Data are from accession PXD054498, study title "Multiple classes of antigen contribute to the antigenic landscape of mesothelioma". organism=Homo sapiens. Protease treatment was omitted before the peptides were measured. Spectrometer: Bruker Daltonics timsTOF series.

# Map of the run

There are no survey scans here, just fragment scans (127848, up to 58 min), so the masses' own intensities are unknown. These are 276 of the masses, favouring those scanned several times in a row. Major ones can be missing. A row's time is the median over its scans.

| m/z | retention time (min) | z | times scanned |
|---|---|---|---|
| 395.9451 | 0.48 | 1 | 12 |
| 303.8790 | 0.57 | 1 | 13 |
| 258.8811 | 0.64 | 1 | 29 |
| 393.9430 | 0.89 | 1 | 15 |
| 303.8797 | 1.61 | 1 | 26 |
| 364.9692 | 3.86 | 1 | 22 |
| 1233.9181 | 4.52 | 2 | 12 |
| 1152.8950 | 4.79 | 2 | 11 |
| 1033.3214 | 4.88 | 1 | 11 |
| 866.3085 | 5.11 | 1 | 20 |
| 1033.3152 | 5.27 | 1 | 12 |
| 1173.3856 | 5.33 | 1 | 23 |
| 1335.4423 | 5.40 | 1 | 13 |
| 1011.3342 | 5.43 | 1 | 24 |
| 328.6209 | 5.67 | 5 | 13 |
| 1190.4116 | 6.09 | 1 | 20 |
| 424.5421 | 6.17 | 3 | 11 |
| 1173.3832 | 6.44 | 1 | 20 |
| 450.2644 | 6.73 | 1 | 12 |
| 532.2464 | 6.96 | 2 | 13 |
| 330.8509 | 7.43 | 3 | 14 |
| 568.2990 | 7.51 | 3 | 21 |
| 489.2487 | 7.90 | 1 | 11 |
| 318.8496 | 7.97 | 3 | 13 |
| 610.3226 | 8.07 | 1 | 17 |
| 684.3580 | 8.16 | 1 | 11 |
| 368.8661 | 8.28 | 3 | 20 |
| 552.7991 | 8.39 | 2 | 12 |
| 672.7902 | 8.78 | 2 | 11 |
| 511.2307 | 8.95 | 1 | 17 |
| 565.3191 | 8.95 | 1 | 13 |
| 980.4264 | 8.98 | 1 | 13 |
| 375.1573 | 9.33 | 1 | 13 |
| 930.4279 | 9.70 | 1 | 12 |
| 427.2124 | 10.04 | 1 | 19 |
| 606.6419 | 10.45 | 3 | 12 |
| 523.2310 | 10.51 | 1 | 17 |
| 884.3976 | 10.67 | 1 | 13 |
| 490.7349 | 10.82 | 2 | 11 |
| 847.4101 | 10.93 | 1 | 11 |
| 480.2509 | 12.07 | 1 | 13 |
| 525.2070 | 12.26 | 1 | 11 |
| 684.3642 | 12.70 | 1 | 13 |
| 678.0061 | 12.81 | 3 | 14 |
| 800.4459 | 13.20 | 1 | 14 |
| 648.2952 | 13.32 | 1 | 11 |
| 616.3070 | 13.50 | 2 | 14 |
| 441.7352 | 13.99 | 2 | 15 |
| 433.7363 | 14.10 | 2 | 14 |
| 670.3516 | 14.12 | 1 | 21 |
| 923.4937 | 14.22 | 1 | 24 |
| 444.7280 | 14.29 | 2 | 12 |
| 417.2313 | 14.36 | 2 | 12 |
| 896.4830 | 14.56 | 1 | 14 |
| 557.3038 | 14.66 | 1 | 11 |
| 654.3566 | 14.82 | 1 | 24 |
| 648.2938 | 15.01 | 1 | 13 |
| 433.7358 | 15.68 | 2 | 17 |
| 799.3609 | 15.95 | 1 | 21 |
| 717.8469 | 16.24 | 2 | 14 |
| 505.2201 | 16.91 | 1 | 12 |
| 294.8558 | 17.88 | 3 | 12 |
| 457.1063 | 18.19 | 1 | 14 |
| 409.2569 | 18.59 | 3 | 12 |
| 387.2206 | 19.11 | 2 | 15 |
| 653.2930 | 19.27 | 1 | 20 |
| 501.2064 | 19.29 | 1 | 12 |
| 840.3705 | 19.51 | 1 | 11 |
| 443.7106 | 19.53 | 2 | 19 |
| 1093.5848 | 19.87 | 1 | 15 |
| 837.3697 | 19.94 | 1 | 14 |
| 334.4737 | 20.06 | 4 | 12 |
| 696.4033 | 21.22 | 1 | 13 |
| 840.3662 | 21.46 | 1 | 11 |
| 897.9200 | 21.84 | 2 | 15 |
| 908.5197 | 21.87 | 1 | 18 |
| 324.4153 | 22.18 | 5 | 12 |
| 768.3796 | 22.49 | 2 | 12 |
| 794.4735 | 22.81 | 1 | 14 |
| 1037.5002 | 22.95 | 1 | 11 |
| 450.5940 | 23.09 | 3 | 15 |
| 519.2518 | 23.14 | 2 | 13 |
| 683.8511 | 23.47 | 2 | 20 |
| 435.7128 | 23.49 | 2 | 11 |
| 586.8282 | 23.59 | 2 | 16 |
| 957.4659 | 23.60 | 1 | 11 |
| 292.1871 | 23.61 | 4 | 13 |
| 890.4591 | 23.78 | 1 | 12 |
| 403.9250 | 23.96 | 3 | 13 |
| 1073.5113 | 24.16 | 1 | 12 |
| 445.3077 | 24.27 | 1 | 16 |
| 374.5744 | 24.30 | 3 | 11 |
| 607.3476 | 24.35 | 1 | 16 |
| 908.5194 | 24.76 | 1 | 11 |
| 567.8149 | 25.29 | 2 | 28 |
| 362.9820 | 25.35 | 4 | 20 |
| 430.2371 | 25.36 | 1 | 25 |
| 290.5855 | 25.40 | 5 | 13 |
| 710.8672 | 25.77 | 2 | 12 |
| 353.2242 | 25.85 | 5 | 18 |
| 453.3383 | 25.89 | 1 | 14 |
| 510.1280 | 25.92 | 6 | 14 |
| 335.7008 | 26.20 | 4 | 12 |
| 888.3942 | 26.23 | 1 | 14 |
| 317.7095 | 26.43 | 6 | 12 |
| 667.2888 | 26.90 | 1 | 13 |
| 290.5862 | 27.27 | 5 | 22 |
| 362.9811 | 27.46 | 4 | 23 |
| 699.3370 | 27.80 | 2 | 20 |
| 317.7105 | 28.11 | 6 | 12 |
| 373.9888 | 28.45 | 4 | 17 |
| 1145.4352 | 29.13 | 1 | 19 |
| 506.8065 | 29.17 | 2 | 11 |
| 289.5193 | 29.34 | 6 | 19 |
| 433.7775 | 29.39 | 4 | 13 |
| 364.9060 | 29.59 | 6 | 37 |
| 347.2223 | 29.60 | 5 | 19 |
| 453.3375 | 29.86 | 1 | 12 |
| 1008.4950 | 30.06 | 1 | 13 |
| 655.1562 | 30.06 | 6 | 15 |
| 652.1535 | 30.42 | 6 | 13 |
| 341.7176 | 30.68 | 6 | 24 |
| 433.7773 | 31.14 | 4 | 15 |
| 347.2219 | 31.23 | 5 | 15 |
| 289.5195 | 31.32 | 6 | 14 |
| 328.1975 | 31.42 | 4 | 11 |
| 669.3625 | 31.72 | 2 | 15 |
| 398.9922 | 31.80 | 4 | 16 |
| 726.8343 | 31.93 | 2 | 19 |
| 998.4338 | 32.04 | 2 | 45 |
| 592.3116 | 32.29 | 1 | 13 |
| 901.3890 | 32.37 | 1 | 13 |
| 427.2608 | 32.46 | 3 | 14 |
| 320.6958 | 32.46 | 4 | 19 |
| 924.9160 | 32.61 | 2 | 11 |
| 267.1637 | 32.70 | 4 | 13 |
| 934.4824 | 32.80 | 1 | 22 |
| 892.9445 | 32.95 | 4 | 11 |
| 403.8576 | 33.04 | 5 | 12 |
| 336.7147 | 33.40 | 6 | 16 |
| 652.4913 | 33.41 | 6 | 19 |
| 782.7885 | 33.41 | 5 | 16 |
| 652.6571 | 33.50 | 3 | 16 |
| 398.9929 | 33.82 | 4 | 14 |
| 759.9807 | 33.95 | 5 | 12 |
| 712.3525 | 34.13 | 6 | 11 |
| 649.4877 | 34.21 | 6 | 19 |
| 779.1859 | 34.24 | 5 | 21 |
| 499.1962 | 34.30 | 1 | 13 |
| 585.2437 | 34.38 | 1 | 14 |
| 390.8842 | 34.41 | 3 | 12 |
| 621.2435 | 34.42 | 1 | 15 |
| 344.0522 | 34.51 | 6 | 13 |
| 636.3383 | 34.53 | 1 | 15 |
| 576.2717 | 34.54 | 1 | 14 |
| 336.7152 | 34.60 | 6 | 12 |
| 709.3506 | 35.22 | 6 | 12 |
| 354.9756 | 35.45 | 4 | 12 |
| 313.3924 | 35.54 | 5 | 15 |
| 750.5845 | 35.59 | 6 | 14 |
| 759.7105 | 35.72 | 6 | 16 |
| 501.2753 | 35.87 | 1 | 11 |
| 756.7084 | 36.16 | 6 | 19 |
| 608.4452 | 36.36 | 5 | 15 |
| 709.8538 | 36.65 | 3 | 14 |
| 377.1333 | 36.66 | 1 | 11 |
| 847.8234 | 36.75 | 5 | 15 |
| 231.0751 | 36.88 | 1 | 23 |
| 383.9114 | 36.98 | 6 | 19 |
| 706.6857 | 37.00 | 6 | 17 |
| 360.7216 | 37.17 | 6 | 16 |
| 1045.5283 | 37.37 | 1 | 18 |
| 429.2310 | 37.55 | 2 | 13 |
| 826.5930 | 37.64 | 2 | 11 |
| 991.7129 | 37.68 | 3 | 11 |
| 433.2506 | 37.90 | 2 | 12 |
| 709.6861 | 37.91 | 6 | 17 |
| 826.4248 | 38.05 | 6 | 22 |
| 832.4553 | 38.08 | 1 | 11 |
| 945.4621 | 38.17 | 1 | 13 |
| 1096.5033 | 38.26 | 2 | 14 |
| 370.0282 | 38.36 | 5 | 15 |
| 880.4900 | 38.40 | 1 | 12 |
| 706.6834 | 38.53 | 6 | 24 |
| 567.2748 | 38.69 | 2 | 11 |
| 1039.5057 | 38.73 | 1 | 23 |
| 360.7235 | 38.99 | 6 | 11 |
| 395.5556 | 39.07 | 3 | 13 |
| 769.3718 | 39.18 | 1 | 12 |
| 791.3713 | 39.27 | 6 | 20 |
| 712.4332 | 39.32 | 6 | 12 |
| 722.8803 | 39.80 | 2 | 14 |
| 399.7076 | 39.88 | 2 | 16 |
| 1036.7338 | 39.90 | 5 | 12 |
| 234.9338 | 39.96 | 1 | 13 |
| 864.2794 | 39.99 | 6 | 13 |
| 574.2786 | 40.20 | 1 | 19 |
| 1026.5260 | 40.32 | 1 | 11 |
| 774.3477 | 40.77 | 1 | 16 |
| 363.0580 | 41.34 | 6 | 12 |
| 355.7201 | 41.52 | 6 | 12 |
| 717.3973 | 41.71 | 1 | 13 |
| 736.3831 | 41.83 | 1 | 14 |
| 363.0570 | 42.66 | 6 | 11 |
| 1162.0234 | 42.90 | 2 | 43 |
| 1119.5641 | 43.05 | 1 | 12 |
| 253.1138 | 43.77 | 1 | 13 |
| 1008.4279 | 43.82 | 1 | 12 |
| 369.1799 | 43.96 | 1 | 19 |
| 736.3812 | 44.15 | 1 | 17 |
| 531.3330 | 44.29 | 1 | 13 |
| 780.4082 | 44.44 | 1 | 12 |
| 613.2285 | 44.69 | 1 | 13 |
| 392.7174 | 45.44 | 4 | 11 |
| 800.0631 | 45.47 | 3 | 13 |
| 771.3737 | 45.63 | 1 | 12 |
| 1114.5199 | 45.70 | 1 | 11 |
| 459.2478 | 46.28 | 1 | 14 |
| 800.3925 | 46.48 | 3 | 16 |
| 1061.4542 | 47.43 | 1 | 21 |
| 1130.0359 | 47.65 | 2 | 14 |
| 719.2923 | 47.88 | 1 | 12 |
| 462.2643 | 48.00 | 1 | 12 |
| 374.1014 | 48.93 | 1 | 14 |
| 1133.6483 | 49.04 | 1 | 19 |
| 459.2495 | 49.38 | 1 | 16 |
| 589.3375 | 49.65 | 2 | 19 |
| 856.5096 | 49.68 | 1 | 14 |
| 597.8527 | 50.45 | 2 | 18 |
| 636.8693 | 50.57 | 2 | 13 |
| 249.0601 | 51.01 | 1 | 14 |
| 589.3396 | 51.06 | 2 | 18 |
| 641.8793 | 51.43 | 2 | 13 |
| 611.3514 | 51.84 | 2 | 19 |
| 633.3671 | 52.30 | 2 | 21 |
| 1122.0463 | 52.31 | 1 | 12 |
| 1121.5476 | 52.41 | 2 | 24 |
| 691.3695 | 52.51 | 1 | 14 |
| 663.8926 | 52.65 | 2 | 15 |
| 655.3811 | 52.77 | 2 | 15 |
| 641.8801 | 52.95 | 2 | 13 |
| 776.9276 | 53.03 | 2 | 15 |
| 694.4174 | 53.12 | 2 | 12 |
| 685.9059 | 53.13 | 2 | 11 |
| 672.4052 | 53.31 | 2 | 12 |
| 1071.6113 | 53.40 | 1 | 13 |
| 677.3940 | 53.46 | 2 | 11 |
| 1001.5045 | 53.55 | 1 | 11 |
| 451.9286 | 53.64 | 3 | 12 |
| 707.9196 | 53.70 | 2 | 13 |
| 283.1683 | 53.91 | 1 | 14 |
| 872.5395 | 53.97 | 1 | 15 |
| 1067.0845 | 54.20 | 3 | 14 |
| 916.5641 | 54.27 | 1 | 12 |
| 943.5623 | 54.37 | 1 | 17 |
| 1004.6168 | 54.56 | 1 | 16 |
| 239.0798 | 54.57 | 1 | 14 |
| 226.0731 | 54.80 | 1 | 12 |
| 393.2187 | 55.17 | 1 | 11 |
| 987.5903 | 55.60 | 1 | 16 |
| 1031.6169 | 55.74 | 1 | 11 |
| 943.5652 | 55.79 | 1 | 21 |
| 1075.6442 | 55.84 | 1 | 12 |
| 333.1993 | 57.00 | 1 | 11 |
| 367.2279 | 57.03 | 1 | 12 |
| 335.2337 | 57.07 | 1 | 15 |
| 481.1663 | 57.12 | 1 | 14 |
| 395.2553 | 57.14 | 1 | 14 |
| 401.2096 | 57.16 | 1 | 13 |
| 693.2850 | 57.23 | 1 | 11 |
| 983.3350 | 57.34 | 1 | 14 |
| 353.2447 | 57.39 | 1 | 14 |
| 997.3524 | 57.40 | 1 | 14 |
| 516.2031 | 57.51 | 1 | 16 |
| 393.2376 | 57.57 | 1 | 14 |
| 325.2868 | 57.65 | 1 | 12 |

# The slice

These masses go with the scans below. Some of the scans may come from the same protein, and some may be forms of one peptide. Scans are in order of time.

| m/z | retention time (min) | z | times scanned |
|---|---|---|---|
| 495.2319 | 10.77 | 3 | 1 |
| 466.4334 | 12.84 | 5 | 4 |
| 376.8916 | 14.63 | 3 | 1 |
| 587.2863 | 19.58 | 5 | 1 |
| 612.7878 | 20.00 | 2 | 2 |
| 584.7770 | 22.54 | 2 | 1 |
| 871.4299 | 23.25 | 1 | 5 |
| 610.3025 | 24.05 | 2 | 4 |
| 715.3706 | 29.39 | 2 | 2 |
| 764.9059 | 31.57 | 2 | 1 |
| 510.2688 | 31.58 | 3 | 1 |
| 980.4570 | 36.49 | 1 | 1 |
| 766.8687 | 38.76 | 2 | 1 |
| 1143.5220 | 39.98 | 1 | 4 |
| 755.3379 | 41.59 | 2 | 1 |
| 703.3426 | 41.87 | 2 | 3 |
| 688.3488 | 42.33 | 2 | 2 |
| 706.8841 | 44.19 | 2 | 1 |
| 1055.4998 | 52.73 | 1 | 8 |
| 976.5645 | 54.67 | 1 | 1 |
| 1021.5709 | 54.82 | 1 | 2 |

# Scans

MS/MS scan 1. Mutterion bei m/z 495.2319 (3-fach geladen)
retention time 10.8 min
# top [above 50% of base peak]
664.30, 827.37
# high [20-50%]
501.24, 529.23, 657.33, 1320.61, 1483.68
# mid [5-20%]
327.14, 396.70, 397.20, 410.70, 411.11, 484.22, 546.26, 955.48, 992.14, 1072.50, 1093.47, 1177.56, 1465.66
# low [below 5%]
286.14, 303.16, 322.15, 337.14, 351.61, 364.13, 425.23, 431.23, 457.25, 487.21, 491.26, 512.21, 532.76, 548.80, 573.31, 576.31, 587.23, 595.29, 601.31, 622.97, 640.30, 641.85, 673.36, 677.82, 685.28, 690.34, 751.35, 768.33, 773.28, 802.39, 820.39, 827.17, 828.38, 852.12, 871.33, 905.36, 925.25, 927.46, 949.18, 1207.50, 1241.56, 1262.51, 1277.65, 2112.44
Annotation: [(286.14, "b2"), (327.14, "internal YY"), (410.70, "b6^2+"), (484.22, "y3-17"), (501.24, "y3"), (512.21, "b4-17"), (529.23, "b4"), (640.30, "b5-17"), (657.33, "b5"), (664.30, "y4"), (802.39, "b6-18"), (820.39, "b6"), (827.37, "y5"), (828.38, "y5 13C"), (1483.68, "prec")]
Possible identities: {"REQDKYYYRY": "99%"}

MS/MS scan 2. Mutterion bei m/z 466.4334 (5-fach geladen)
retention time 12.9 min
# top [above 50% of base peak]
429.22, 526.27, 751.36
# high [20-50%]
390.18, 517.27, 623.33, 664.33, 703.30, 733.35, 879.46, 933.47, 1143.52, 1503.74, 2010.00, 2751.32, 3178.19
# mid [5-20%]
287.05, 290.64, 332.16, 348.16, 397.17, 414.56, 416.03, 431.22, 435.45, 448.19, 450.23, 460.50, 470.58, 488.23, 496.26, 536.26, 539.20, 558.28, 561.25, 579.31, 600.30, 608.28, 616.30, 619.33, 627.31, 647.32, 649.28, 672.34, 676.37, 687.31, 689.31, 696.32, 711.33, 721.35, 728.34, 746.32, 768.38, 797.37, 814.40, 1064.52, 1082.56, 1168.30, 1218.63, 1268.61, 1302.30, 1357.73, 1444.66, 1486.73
Annotation: no assignments
Possible identities: not identified

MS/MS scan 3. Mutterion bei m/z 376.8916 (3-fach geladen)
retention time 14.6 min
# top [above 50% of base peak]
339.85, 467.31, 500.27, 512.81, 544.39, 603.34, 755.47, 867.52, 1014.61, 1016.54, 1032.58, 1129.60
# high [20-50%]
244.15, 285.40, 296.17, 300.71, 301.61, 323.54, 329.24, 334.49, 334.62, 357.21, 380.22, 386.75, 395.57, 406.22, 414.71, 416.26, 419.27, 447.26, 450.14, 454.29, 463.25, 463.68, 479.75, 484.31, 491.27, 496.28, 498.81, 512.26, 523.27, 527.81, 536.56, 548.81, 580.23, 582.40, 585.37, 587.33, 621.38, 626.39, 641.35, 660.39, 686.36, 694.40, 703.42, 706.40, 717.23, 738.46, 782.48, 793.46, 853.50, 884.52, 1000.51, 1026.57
Annotation: [(329.24, "y5^2+"), (386.75, "y6^2+"), (498.81, "y8-18^2+"), (544.39, "y4"), (755.47, "y6-17"), (1014.61, "y8")]
Possible identities: {"NELDIKKRL": "85%", "other": "15%"}

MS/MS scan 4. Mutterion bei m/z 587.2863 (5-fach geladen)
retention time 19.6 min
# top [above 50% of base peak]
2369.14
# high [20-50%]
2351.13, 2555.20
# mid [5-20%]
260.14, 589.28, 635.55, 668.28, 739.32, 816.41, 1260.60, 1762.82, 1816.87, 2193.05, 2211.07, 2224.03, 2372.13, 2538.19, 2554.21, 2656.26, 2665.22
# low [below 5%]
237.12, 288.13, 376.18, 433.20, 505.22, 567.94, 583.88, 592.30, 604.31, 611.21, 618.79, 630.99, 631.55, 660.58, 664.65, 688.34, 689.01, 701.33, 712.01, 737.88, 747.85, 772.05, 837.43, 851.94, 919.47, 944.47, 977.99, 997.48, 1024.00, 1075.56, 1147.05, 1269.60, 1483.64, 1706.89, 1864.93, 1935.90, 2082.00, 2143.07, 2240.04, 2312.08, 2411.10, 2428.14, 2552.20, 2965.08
Annotation: [(260.14, "internal TW-28"), (288.13, "internal TW"), (376.18, "y3"), (505.22, "y4"), (583.88, "prec-17^5+"), (668.28, "y5"), (739.32, "y6"), (1269.60, "y21-17^2+"), (2082.00, "y17"), (2193.05, "y18-18"), (2211.07, "y18"), (2312.08, "y19"), (2351.13, "y20-18"), (2369.14, "y20"), (2411.10, "b20-17"), (2428.14, "b20"), (2538.19, "y21-17"), (2555.20, "y21"), (2656.26, "y22")]
Possible identities: {"IYTWGTEEFERSKRKNPAAYENDK": "90%"}

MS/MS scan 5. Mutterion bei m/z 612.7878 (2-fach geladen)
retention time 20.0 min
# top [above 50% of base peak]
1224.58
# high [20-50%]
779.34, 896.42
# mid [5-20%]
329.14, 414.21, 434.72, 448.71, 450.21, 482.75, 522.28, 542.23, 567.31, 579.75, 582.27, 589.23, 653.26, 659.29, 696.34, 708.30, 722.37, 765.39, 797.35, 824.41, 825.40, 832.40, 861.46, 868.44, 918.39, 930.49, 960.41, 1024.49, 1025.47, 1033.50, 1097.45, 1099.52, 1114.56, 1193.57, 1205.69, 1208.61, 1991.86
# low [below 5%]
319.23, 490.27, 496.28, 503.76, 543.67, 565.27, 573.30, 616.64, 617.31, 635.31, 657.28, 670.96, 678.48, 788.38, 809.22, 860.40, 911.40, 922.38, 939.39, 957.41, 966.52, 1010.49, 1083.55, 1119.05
Annotation: [(329.14, "y2"), (448.71, "b8^2+"), (565.27, "y4"), (779.34, "b7-18"), (797.35, "b7"), (824.41, "y6"), (868.44, "a8"), (896.42, "b8"), (1024.49, "y8"), (1224.58, "prec")]
Possible identities: {"AEEAMKHVYF": "99%"}

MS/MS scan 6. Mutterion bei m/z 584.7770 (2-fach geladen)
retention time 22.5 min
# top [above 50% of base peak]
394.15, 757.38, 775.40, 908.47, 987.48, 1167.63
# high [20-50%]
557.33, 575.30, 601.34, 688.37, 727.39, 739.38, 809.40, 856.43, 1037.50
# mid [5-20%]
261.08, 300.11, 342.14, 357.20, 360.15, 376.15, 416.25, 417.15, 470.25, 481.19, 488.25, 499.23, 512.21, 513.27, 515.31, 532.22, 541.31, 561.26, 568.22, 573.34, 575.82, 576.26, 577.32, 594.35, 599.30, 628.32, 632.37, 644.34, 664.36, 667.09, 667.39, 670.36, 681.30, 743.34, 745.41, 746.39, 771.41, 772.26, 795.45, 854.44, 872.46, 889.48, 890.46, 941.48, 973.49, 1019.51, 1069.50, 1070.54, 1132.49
Annotation: [(261.08, "b2"), (300.11, "internal SPD"), (342.14, "b3-18"), (357.20, "internal EVK"), (360.15, "b3"), (376.15, "y3-18"), (394.15, "y3"), (416.25, "internal KISS"), (470.25, "b4-18"), (481.19, "y4"), (488.25, "b4"), (568.22, "y5"), (573.34, "a5"), (576.26, "prec-17^2+"), (601.34, "b5"), (670.36, "b6-18"), (681.30, "y6"), (688.37, "b6"), (757.38, "b7-18"), (775.40, "b7"), (809.40, "y7"), (854.44, "b8-18"), (872.46, "b8"), (890.46, "y8-18"), (908.47, "y8"), (987.48, "b9"), (1019.51, "y9-18"), (1037.50, "y9")]
Possible identities: {"MEVKISSPDY": "99%"}

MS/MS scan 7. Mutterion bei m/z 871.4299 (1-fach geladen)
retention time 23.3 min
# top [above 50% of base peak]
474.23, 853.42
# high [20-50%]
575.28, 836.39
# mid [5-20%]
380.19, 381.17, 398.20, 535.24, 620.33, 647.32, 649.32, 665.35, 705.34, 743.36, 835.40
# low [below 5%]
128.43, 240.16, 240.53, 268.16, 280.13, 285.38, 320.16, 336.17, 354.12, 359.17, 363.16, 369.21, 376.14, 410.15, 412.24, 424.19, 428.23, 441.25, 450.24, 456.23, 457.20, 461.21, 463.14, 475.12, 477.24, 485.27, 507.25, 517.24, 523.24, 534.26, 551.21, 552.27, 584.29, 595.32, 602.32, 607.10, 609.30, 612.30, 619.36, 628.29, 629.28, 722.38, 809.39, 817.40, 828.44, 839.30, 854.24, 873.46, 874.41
Annotation: [(268.16, "internal PGL"), (320.16, "y3"), (359.17, "y4-18"), (369.21, "internal TPGL"), (380.19, "b4-18"), (381.17, "b4-17"), (398.20, "b4"), (474.23, "y5"), (477.24, "b5-18"), (534.26, "b6-18"), (535.24, "b6-17"), (552.27, "b6"), (575.28, "y6"), (628.29, "y7-18"), (665.35, "b7"), (705.34, "b8-17"), (722.38, "b8"), (743.36, "y8"), (853.42, "prec-18")]
Possible identities: {"QPATPGLGM": "99%"}

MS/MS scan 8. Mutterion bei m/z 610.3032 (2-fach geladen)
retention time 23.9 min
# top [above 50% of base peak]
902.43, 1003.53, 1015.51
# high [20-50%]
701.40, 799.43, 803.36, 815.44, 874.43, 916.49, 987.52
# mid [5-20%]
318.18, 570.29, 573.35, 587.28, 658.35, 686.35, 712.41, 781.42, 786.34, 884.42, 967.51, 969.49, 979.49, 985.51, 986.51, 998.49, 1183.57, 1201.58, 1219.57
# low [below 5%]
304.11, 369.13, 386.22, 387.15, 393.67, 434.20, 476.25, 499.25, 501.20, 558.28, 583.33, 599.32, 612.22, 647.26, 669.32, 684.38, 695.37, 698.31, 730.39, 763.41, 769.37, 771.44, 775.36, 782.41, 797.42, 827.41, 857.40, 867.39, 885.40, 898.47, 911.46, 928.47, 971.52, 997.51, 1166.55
Annotation: [(304.11, "b3"), (318.18, "y2"), (387.15, "b4-18"), (393.67, "b7-17^2+"), (573.35, "y4"), (647.26, "b6"), (684.38, "y5-17"), (701.40, "y5"), (775.36, "a7"), (786.34, "b7-17"), (803.36, "b7"), (815.44, "y6"), (874.43, "a8"), (884.42, "b8-18"), (885.40, "b8-17"), (902.43, "b8"), (916.49, "y7"), (985.51, "y8-18"), (986.51, "y8-17"), (987.52, "a9"), (997.51, "b9-18"), (998.49, "b9-17"), (1003.53, "y8"), (1015.51, "b9")]
Possible identities: {"SESTNQRVLW": "99%"}

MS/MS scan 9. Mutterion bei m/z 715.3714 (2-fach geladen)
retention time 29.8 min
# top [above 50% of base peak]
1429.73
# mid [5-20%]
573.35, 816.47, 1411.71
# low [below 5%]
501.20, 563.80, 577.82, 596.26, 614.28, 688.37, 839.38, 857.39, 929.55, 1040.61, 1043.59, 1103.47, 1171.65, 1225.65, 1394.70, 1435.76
Annotation: [(501.20, "b4"), (563.80, "b9^2+"), (573.35, "y4"), (577.82, "y9-17^2+"), (596.26, "b5-18"), (614.28, "b5"), (688.37, "y5"), (816.47, "y6"), (839.38, "b7-18"), (857.39, "b7"), (929.55, "y7"), (1043.59, "y8"), (1171.65, "y9"), (1225.65, "b10"), (1429.73, "prec")]
Possible identities: {"EEQNLKDLRVW": "99%"}

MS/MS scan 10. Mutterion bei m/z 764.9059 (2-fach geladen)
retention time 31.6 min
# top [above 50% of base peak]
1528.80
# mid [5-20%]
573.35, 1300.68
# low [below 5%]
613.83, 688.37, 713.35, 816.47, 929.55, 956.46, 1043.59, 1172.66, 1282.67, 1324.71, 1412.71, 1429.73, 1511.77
Relative to scan 9, this peptide measures about 99.07 Da heavier. Recurring here: that scan's y4, y5, y6, y7 and y8. Shifted by that mass: scan 9's b5 to 713.35 (b6 here), b7 to 956.46 (b8 here), b10 to 1324.71 (b11 here).
Annotation: [(573.35, "y4"), (688.37, "y5"), (713.35, "b6"), (816.47, "y6"), (929.55, "y7"), (956.46, "b8"), (1043.59, "y8"), (1300.68, "y10"), (1324.71, "b11"), (1412.71, "y11-17"), (1429.73, "y11"), (1528.80, "prec")]
Possible identities: {"VEEQNLKDLRVW": "99%"}

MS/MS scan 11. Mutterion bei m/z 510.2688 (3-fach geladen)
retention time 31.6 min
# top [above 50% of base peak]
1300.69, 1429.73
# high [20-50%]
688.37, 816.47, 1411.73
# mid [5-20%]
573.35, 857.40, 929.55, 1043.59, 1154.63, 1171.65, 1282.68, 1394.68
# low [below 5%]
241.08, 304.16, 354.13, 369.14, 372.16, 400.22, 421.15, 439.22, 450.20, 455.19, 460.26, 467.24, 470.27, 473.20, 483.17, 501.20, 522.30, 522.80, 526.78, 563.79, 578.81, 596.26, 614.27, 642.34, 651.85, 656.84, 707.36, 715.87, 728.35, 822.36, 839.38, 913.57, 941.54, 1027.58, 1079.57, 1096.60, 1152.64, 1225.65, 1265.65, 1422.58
The same neutral mass as scan 10, in a different charge state and at about the same time. The peaks in common include scan 10's y4, y5, y6, y7, y8, y10 and y11.
Annotation: [(304.16, "y2"), (400.22, "y6-17^2+"), (460.26, "y3"), (522.30, "y8^2+"), (573.35, "y4"), (642.34, "y10-17^2+"), (688.37, "y5"), (816.47, "y6"), (929.55, "y7"), (1043.59, "y8"), (1154.63, "y9-17"), (1171.65, "y9"), (1225.65, "b10"), (1282.68, "y10-18"), (1300.69, "y10"), (1411.73, "y11-18"), (1429.73, "y11")]
Possible identities: {"VEEQNLKDLRVW": "99%"}

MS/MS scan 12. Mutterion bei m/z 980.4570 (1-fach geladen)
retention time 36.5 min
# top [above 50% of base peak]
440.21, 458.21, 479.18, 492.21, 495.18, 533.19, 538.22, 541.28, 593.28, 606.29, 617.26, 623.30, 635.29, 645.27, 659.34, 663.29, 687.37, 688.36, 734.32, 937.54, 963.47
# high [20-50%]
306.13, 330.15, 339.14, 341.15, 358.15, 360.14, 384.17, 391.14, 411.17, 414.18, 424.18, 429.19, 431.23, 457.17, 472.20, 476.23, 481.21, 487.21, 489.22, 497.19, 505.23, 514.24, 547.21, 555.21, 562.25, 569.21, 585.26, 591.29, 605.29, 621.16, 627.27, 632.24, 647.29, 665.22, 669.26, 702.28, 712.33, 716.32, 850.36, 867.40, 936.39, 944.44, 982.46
Annotation: [(358.15, "b3"), (476.23, "y5"), (487.21, "b4-18"), (505.23, "b4"), (562.25, "b5"), (605.29, "y6-18"), (623.30, "y6"), (635.29, "a6"), (645.27, "b6-18"), (663.29, "b6"), (716.32, "b7-18"), (734.32, "b7")]
Possible identities: {"EEVFGTADL": "99%"}

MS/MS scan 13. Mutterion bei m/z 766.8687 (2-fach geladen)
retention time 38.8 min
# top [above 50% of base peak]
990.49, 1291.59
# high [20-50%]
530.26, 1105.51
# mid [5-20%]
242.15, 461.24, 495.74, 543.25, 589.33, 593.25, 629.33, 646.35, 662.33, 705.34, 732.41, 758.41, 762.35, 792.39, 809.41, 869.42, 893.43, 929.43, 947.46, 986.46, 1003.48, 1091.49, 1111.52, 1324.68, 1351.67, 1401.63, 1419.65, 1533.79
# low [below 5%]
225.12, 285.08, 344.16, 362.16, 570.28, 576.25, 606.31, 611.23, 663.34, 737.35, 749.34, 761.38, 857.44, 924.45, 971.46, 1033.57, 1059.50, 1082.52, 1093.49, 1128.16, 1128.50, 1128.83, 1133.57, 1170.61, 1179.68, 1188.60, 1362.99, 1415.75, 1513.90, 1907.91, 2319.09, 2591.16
Annotation: [(225.12, "b2-17"), (242.15, "b2"), (344.16, "internal PTY-18"), (362.16, "internal PTY"), (461.24, "internal PTYV"), (495.74, "y8^2+"), (530.26, "y4"), (543.25, "b4"), (589.33, "internal PTYVK"), (629.33, "y5"), (646.35, "internal PTYVKG"), (792.39, "y6"), (893.43, "y7"), (986.46, "b8-17"), (990.49, "y8"), (1003.48, "b8"), (1105.51, "y9"), (1188.60, "b10"), (1291.59, "y10"), (1351.67, "b11"), (1401.63, "y11-18"), (1419.65, "y11")]
Possible identities: {"LQWDPTYVKGYY": "99%"}

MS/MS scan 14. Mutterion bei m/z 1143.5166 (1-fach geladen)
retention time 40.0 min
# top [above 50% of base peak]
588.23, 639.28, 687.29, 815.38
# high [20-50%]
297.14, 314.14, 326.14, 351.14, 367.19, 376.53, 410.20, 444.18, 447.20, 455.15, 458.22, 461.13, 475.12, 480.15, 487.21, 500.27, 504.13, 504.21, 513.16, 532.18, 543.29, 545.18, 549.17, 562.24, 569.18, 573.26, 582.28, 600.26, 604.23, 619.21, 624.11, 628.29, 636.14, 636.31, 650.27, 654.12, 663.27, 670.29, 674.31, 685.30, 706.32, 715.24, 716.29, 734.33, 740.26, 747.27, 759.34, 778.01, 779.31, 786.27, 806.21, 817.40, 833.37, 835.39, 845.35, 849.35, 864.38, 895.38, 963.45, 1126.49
Relative to scan 12, the neutral mass is about 163.06 Da heavier. Shared peaks include scan 12's b5 and b7. Shifted by that mass: scan 12's y5 to 639.28 (y6 here).
Annotation: [(410.20, "y3"), (562.24, "b5"), (582.28, "y5"), (639.28, "y6"), (663.27, "b6"), (716.29, "b7-18"), (734.33, "b7"), (849.35, "b8"), (1126.49, "prec-17")]
Possible identities: {"EEVFGTADLY": "90%"}

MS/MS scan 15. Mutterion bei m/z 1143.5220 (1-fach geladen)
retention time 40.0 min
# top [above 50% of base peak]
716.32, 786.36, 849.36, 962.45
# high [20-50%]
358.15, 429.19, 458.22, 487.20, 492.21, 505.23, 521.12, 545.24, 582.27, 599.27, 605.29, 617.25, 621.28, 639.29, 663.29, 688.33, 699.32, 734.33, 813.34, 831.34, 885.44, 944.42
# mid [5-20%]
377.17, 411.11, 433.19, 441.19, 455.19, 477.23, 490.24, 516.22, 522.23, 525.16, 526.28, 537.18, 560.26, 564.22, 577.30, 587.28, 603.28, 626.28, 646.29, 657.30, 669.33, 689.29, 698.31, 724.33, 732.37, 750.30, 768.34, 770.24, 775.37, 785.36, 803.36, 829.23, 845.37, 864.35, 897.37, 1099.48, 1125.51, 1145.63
The same precursor as scan 14 and at about the same time. Shared peaks include scan 14's b7, b8, y5 and y6.
Annotation: [(358.15, "b3"), (377.17, "internal FGTA"), (477.23, "a4"), (505.23, "b4"), (582.27, "y5"), (621.28, "y6-18"), (639.29, "y6"), (663.29, "b6"), (716.32, "b7-18"), (734.33, "b7"), (768.34, "y7-18"), (786.36, "y7"), (831.34, "b8-18"), (849.36, "b8"), (885.44, "y8"), (944.42, "b9-18"), (962.45, "b9"), (1125.51, "prec-18")]
Possible identities: {"EEVFGTADLY": "99%"}

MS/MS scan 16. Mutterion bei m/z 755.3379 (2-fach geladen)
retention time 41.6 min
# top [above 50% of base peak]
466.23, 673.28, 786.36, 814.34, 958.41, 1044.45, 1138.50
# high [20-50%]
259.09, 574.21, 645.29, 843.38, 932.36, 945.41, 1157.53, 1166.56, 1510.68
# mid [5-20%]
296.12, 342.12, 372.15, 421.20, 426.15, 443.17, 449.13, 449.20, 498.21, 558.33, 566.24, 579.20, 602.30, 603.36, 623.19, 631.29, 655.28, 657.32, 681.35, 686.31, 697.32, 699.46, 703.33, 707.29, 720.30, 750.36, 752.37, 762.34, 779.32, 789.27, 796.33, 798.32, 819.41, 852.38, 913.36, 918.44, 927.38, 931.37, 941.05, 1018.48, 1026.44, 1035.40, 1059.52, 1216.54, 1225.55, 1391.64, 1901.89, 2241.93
Annotation: [(259.09, "b2"), (296.12, "y2"), (342.12, "internal PDE"), (443.17, "internal PDET"), (449.20, "y4-17"), (466.23, "y4"), (566.24, "b5-18"), (574.21, "internal PDETM"), (673.28, "internal PDETMV"), (796.33, "b7-18"), (814.34, "b7"), (927.38, "b8-18"), (1026.44, "b9-18"), (1044.45, "b9"), (1138.50, "y10"), (1157.53, "b10")]
Possible identities: {"EEIPDETMVIGNY": "99%"}

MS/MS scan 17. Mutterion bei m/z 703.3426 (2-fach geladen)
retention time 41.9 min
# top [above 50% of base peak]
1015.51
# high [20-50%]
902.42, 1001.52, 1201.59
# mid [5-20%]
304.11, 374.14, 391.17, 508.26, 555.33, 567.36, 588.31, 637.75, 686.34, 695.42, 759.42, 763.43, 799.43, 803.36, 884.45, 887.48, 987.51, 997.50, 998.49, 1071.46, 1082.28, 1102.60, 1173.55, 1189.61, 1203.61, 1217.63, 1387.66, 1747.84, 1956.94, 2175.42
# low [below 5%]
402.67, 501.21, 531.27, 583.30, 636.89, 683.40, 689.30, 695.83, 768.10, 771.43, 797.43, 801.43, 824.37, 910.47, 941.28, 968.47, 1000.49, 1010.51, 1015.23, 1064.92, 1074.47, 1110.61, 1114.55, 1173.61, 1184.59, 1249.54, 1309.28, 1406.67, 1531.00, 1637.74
Compared with scan 8, this peptide measures about 186.08 Da heavier. Shared peaks include scan 8's b3, b7, b8 and b9. Moved by the same mass: scan 8's y4 to 759.42 (y5 here), y5 to 887.48 (y6 here), y6 to 1001.52 (y7 here), y8 to 1189.61 (y9 here).
Annotation: [(304.11, "b3"), (391.17, "y2"), (508.26, "b9^2+"), (555.33, "internal RVLW"), (759.42, "y5"), (803.36, "b7"), (884.45, "b8-18"), (887.48, "y6"), (902.42, "b8"), (987.51, "a9"), (997.50, "b9-18"), (998.49, "b9-17"), (1001.52, "y7"), (1015.51, "b9"), (1102.60, "y8"), (1173.61, "a10"), (1184.59, "b10-17"), (1189.61, "y9"), (1201.59, "b10")]
Possible identities: {"SESTNQRVLWW": "99%"}

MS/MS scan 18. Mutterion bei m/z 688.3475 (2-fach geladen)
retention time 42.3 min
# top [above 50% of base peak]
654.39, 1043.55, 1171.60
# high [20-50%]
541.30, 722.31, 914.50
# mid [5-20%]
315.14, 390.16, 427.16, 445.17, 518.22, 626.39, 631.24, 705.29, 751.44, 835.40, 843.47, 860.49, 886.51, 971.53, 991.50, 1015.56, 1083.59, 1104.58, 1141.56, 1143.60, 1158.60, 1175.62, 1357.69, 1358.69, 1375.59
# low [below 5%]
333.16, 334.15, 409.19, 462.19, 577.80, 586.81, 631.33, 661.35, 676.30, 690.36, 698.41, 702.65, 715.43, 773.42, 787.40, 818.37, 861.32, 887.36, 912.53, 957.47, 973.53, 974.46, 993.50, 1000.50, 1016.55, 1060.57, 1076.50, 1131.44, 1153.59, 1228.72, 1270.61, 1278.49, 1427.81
Annotation: [(315.14, "y2-18"), (333.16, "y2"), (445.17, "y3-17"), (462.19, "y3"), (518.22, "internal PYEQ"), (541.30, "b5"), (626.39, "a6"), (654.39, "b6"), (705.29, "y5-17"), (722.31, "y5"), (751.44, "b7"), (818.37, "y6-17"), (835.40, "y6"), (886.51, "a8"), (914.50, "b8"), (974.46, "y7-17"), (991.50, "y7"), (1015.56, "a9"), (1016.55, "a9 13C"), (1043.55, "b9"), (1104.58, "y8"), (1143.60, "a10"), (1153.59, "b10-18"), (1158.60, "y9-17"), (1171.60, "b10"), (1175.62, "y9")]
Possible identities: {"AEALRLPYEQW": "99%"}

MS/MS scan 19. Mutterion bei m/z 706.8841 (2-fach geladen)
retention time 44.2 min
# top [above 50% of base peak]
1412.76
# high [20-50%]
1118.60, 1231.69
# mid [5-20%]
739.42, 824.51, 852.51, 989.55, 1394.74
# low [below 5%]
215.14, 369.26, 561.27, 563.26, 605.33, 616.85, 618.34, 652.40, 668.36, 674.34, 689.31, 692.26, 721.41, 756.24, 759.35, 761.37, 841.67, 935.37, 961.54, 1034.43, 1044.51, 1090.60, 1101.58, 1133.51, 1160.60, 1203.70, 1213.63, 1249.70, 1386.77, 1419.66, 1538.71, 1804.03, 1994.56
Annotation: [(369.26, "b3"), (561.27, "y4"), (652.40, "b5"), (674.34, "y5"), (721.41, "b6-18"), (739.42, "b6"), (761.37, "y6"), (824.51, "a7"), (852.51, "b7"), (989.55, "b8"), (1044.51, "y8"), (1090.60, "a9"), (1101.58, "b9-17"), (1118.60, "b9"), (1203.70, "a10"), (1231.69, "b10"), (1412.76, "prec")]
Possible identities: {"RVLPWSIHELY": "99%"}

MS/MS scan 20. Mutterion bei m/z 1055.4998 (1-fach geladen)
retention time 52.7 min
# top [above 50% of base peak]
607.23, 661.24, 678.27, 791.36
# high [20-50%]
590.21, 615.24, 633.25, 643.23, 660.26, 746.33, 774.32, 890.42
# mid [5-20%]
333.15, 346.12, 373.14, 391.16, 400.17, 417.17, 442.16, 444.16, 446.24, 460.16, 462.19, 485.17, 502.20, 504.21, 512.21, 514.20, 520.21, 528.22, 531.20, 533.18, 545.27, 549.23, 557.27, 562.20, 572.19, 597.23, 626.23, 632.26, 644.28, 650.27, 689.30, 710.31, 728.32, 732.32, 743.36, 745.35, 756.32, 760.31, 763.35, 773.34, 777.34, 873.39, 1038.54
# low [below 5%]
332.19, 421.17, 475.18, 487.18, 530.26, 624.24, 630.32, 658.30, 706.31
Annotation: [(332.19, "internal FAI"), (333.15, "internal NFA"), (346.12, "b3"), (373.14, "internal EEN"), (391.16, "internal ENF"), (442.16, "b4-18"), (446.24, "internal NFAI"), (460.16, "b4"), (462.19, "internal ENFA"), (590.21, "b5-17"), (607.23, "b5"), (650.27, "a6"), (660.26, "b6-18"), (661.24, "b6-17"), (678.27, "b6"), (763.35, "a7"), (773.34, "b7-18"), (774.32, "b7-17"), (791.36, "b7"), (873.39, "b8-17"), (890.42, "b8")]
Possible identities: {"SEENFAIVF": "99%"}

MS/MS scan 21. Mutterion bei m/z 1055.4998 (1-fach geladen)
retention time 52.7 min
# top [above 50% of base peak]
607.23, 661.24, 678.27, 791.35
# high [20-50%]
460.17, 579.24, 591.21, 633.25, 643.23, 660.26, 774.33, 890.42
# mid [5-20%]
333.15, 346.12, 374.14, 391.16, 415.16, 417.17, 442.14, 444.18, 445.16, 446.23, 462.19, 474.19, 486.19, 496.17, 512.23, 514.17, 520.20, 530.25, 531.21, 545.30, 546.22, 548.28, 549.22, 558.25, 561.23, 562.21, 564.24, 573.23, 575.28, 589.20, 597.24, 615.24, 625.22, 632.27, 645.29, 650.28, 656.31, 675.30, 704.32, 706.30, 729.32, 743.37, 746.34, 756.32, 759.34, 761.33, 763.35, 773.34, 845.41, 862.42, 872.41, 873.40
Same precursor as scan 20 and at about the same time. Recurring here: scan 20's b3, b4, b5, b6, b7 and b8.
Annotation: [(333.15, "internal NFA"), (346.12, "b3"), (391.16, "internal ENF"), (446.23, "internal NFAI"), (460.17, "b4"), (462.19, "internal ENFA"), (520.20, "internal EENF"), (579.24, "a5"), (607.23, "b5"), (650.28, "a6"), (660.26, "b6-18"), (661.24, "b6-17"), (678.27, "b6"), (763.35, "a7"), (773.34, "b7-18"), (774.33, "b7-17"), (791.35, "b7"), (862.42, "a8"), (872.41, "b8-18"), (873.40, "b8-17"), (890.42, "b8")]
Possible identities: {"SEENFAIVF": "99%"}

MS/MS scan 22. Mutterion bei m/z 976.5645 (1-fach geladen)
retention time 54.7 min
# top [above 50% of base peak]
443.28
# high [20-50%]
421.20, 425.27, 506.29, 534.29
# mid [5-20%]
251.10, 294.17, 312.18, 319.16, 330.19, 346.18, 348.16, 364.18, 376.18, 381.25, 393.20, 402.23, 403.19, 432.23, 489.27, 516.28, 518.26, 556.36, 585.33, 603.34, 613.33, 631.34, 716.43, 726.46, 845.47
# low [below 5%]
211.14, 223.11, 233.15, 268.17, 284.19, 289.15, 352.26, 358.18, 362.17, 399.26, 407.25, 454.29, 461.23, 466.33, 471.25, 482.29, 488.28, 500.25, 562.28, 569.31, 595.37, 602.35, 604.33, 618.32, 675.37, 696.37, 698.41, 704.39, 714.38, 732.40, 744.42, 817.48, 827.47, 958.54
Annotation: [(211.14, "internal LP"), (233.15, "y2"), (251.10, "b2"), (268.17, "internal GLP"), (284.19, "internal IGL"), (294.17, "internal PLT-18"), (312.18, "internal PLT"), (364.18, "b3"), (381.25, "internal IGLP"), (393.20, "a4"), (403.19, "b4-18"), (421.20, "b4"), (425.27, "y4-18"), (443.28, "y4"), (506.29, "a5"), (516.28, "b5-18"), (534.29, "b5"), (556.36, "y5"), (595.37, "y6-18"), (603.34, "a6"), (613.33, "b6-18"), (631.34, "b6"), (716.43, "a7"), (726.46, "y7"), (744.42, "b7"), (817.48, "a8"), (827.47, "b8-18"), (845.47, "b8"), (958.54, "prec-18")]
Possible identities: {"SYIGLPLTL": "99%"}

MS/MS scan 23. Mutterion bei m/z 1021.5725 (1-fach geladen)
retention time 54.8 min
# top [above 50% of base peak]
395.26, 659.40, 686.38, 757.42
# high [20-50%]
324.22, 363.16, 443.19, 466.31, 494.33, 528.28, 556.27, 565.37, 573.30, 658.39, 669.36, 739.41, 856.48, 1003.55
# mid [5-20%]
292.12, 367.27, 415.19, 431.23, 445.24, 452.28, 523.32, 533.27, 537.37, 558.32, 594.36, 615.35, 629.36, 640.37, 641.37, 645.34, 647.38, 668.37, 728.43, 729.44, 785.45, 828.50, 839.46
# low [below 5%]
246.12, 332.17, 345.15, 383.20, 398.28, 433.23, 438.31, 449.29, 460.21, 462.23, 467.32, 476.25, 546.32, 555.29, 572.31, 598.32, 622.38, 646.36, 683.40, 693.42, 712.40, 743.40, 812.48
Annotation: [(292.12, "b2"), (324.22, "internal PLL"), (363.16, "b3"), (395.26, "internal APLL"), (443.19, "b4-17"), (445.24, "internal YAPL"), (460.21, "b4"), (494.33, "internal PLLAV"), (555.29, "b5-18"), (556.27, "b5-17"), (573.30, "b5"), (658.39, "a6"), (659.40, "y6"), (668.37, "b6-18"), (669.36, "b6-17"), (686.38, "b6"), (739.41, "b7-18"), (757.42, "b7"), (828.50, "a8"), (839.46, "b8-17"), (856.48, "b8"), (1003.55, "prec-18")]
Possible identities: {"QYAPLLAVF": "99%"}

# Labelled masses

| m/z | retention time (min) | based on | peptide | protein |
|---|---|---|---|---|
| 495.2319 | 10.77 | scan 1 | REQDKYYYRY | PFKFB3 |
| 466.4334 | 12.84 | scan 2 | unassigned | - |
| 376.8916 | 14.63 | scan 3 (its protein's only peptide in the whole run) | NELDIKKRL | ZNF786 (rests on one peptide) |
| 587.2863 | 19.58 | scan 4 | IYTWGTEEFERSKRKNPAAYENDK | UQCRQ |
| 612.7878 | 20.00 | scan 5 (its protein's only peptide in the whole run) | AEEAMKHVYF | CDK17 (rests on one peptide) |
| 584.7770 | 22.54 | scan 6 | MEVKISSPDY | PFKFB3 |
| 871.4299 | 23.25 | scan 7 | QPATPGLGM | TMED9 |
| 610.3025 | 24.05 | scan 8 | SESTNQRVLW | TMED9 (or a close relative) |
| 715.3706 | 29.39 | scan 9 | EEQNLKDLRVW | PFKFB3 |
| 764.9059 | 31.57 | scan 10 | VEEQNLKDLRVW | PFKFB3 |
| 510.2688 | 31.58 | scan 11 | VEEQNLKDLRVW | PFKFB3 |
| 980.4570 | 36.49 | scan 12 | EEVFGTADL | DNAJC9 |
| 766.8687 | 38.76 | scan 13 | LQWDPTYVKGYY | TRANK1 |
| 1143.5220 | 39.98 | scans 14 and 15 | EEVFGTADLY | DNAJC9 |
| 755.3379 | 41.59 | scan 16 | EEIPDETMVIGNY | TMED9 (or a close relative) |
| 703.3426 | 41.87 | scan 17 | SESTNQRVLWW | TMED9 (or a close relative) |
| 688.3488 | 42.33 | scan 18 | AEALRLPYEQW | PFKFB3 |
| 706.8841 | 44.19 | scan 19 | RVLPWSIHELY | TRANK1 |
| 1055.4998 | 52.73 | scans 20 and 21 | SEENFAIVF | ATP6V1B2 |
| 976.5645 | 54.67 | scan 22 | SYIGLPLTL | NPC1 |
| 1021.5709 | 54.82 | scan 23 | QYAPLLAVF | BZW2 |

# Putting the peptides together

- Scans 1, 6, 9, 10, 11 and 18: 5 peptides of 6-phosphofructo-2-kinase/fructose-2,6-bisphosphatase 3 (PFKFB3, Q16875). These scans cover residues 166-175, 286-297, 308-318 and 348-357 of its 520 residues.
- Scans 7, 8, 16 and 17: 4 peptides of Transmembrane emp24 domain-containing protein 9 (TMED9, Q9BVK6). These scans cover residues 52-64, 77-85 and 196-206 of its 235 residues. 3 of the peptides could also come from a close relative.
- Scans 12, 14 and 15: 2 peptides of DnaJ homolog subfamily C member 9 (DNAJC9, Q8WXX5). These scans cover residues 8-17 of its 260 residues.
- Scans 13 and 19: 2 peptides of TPR and ankyrin repeat-containing protein 1 (TRANK1, O15050). These scans cover residues 42-53 and 1381-1391 of its 2925 residues.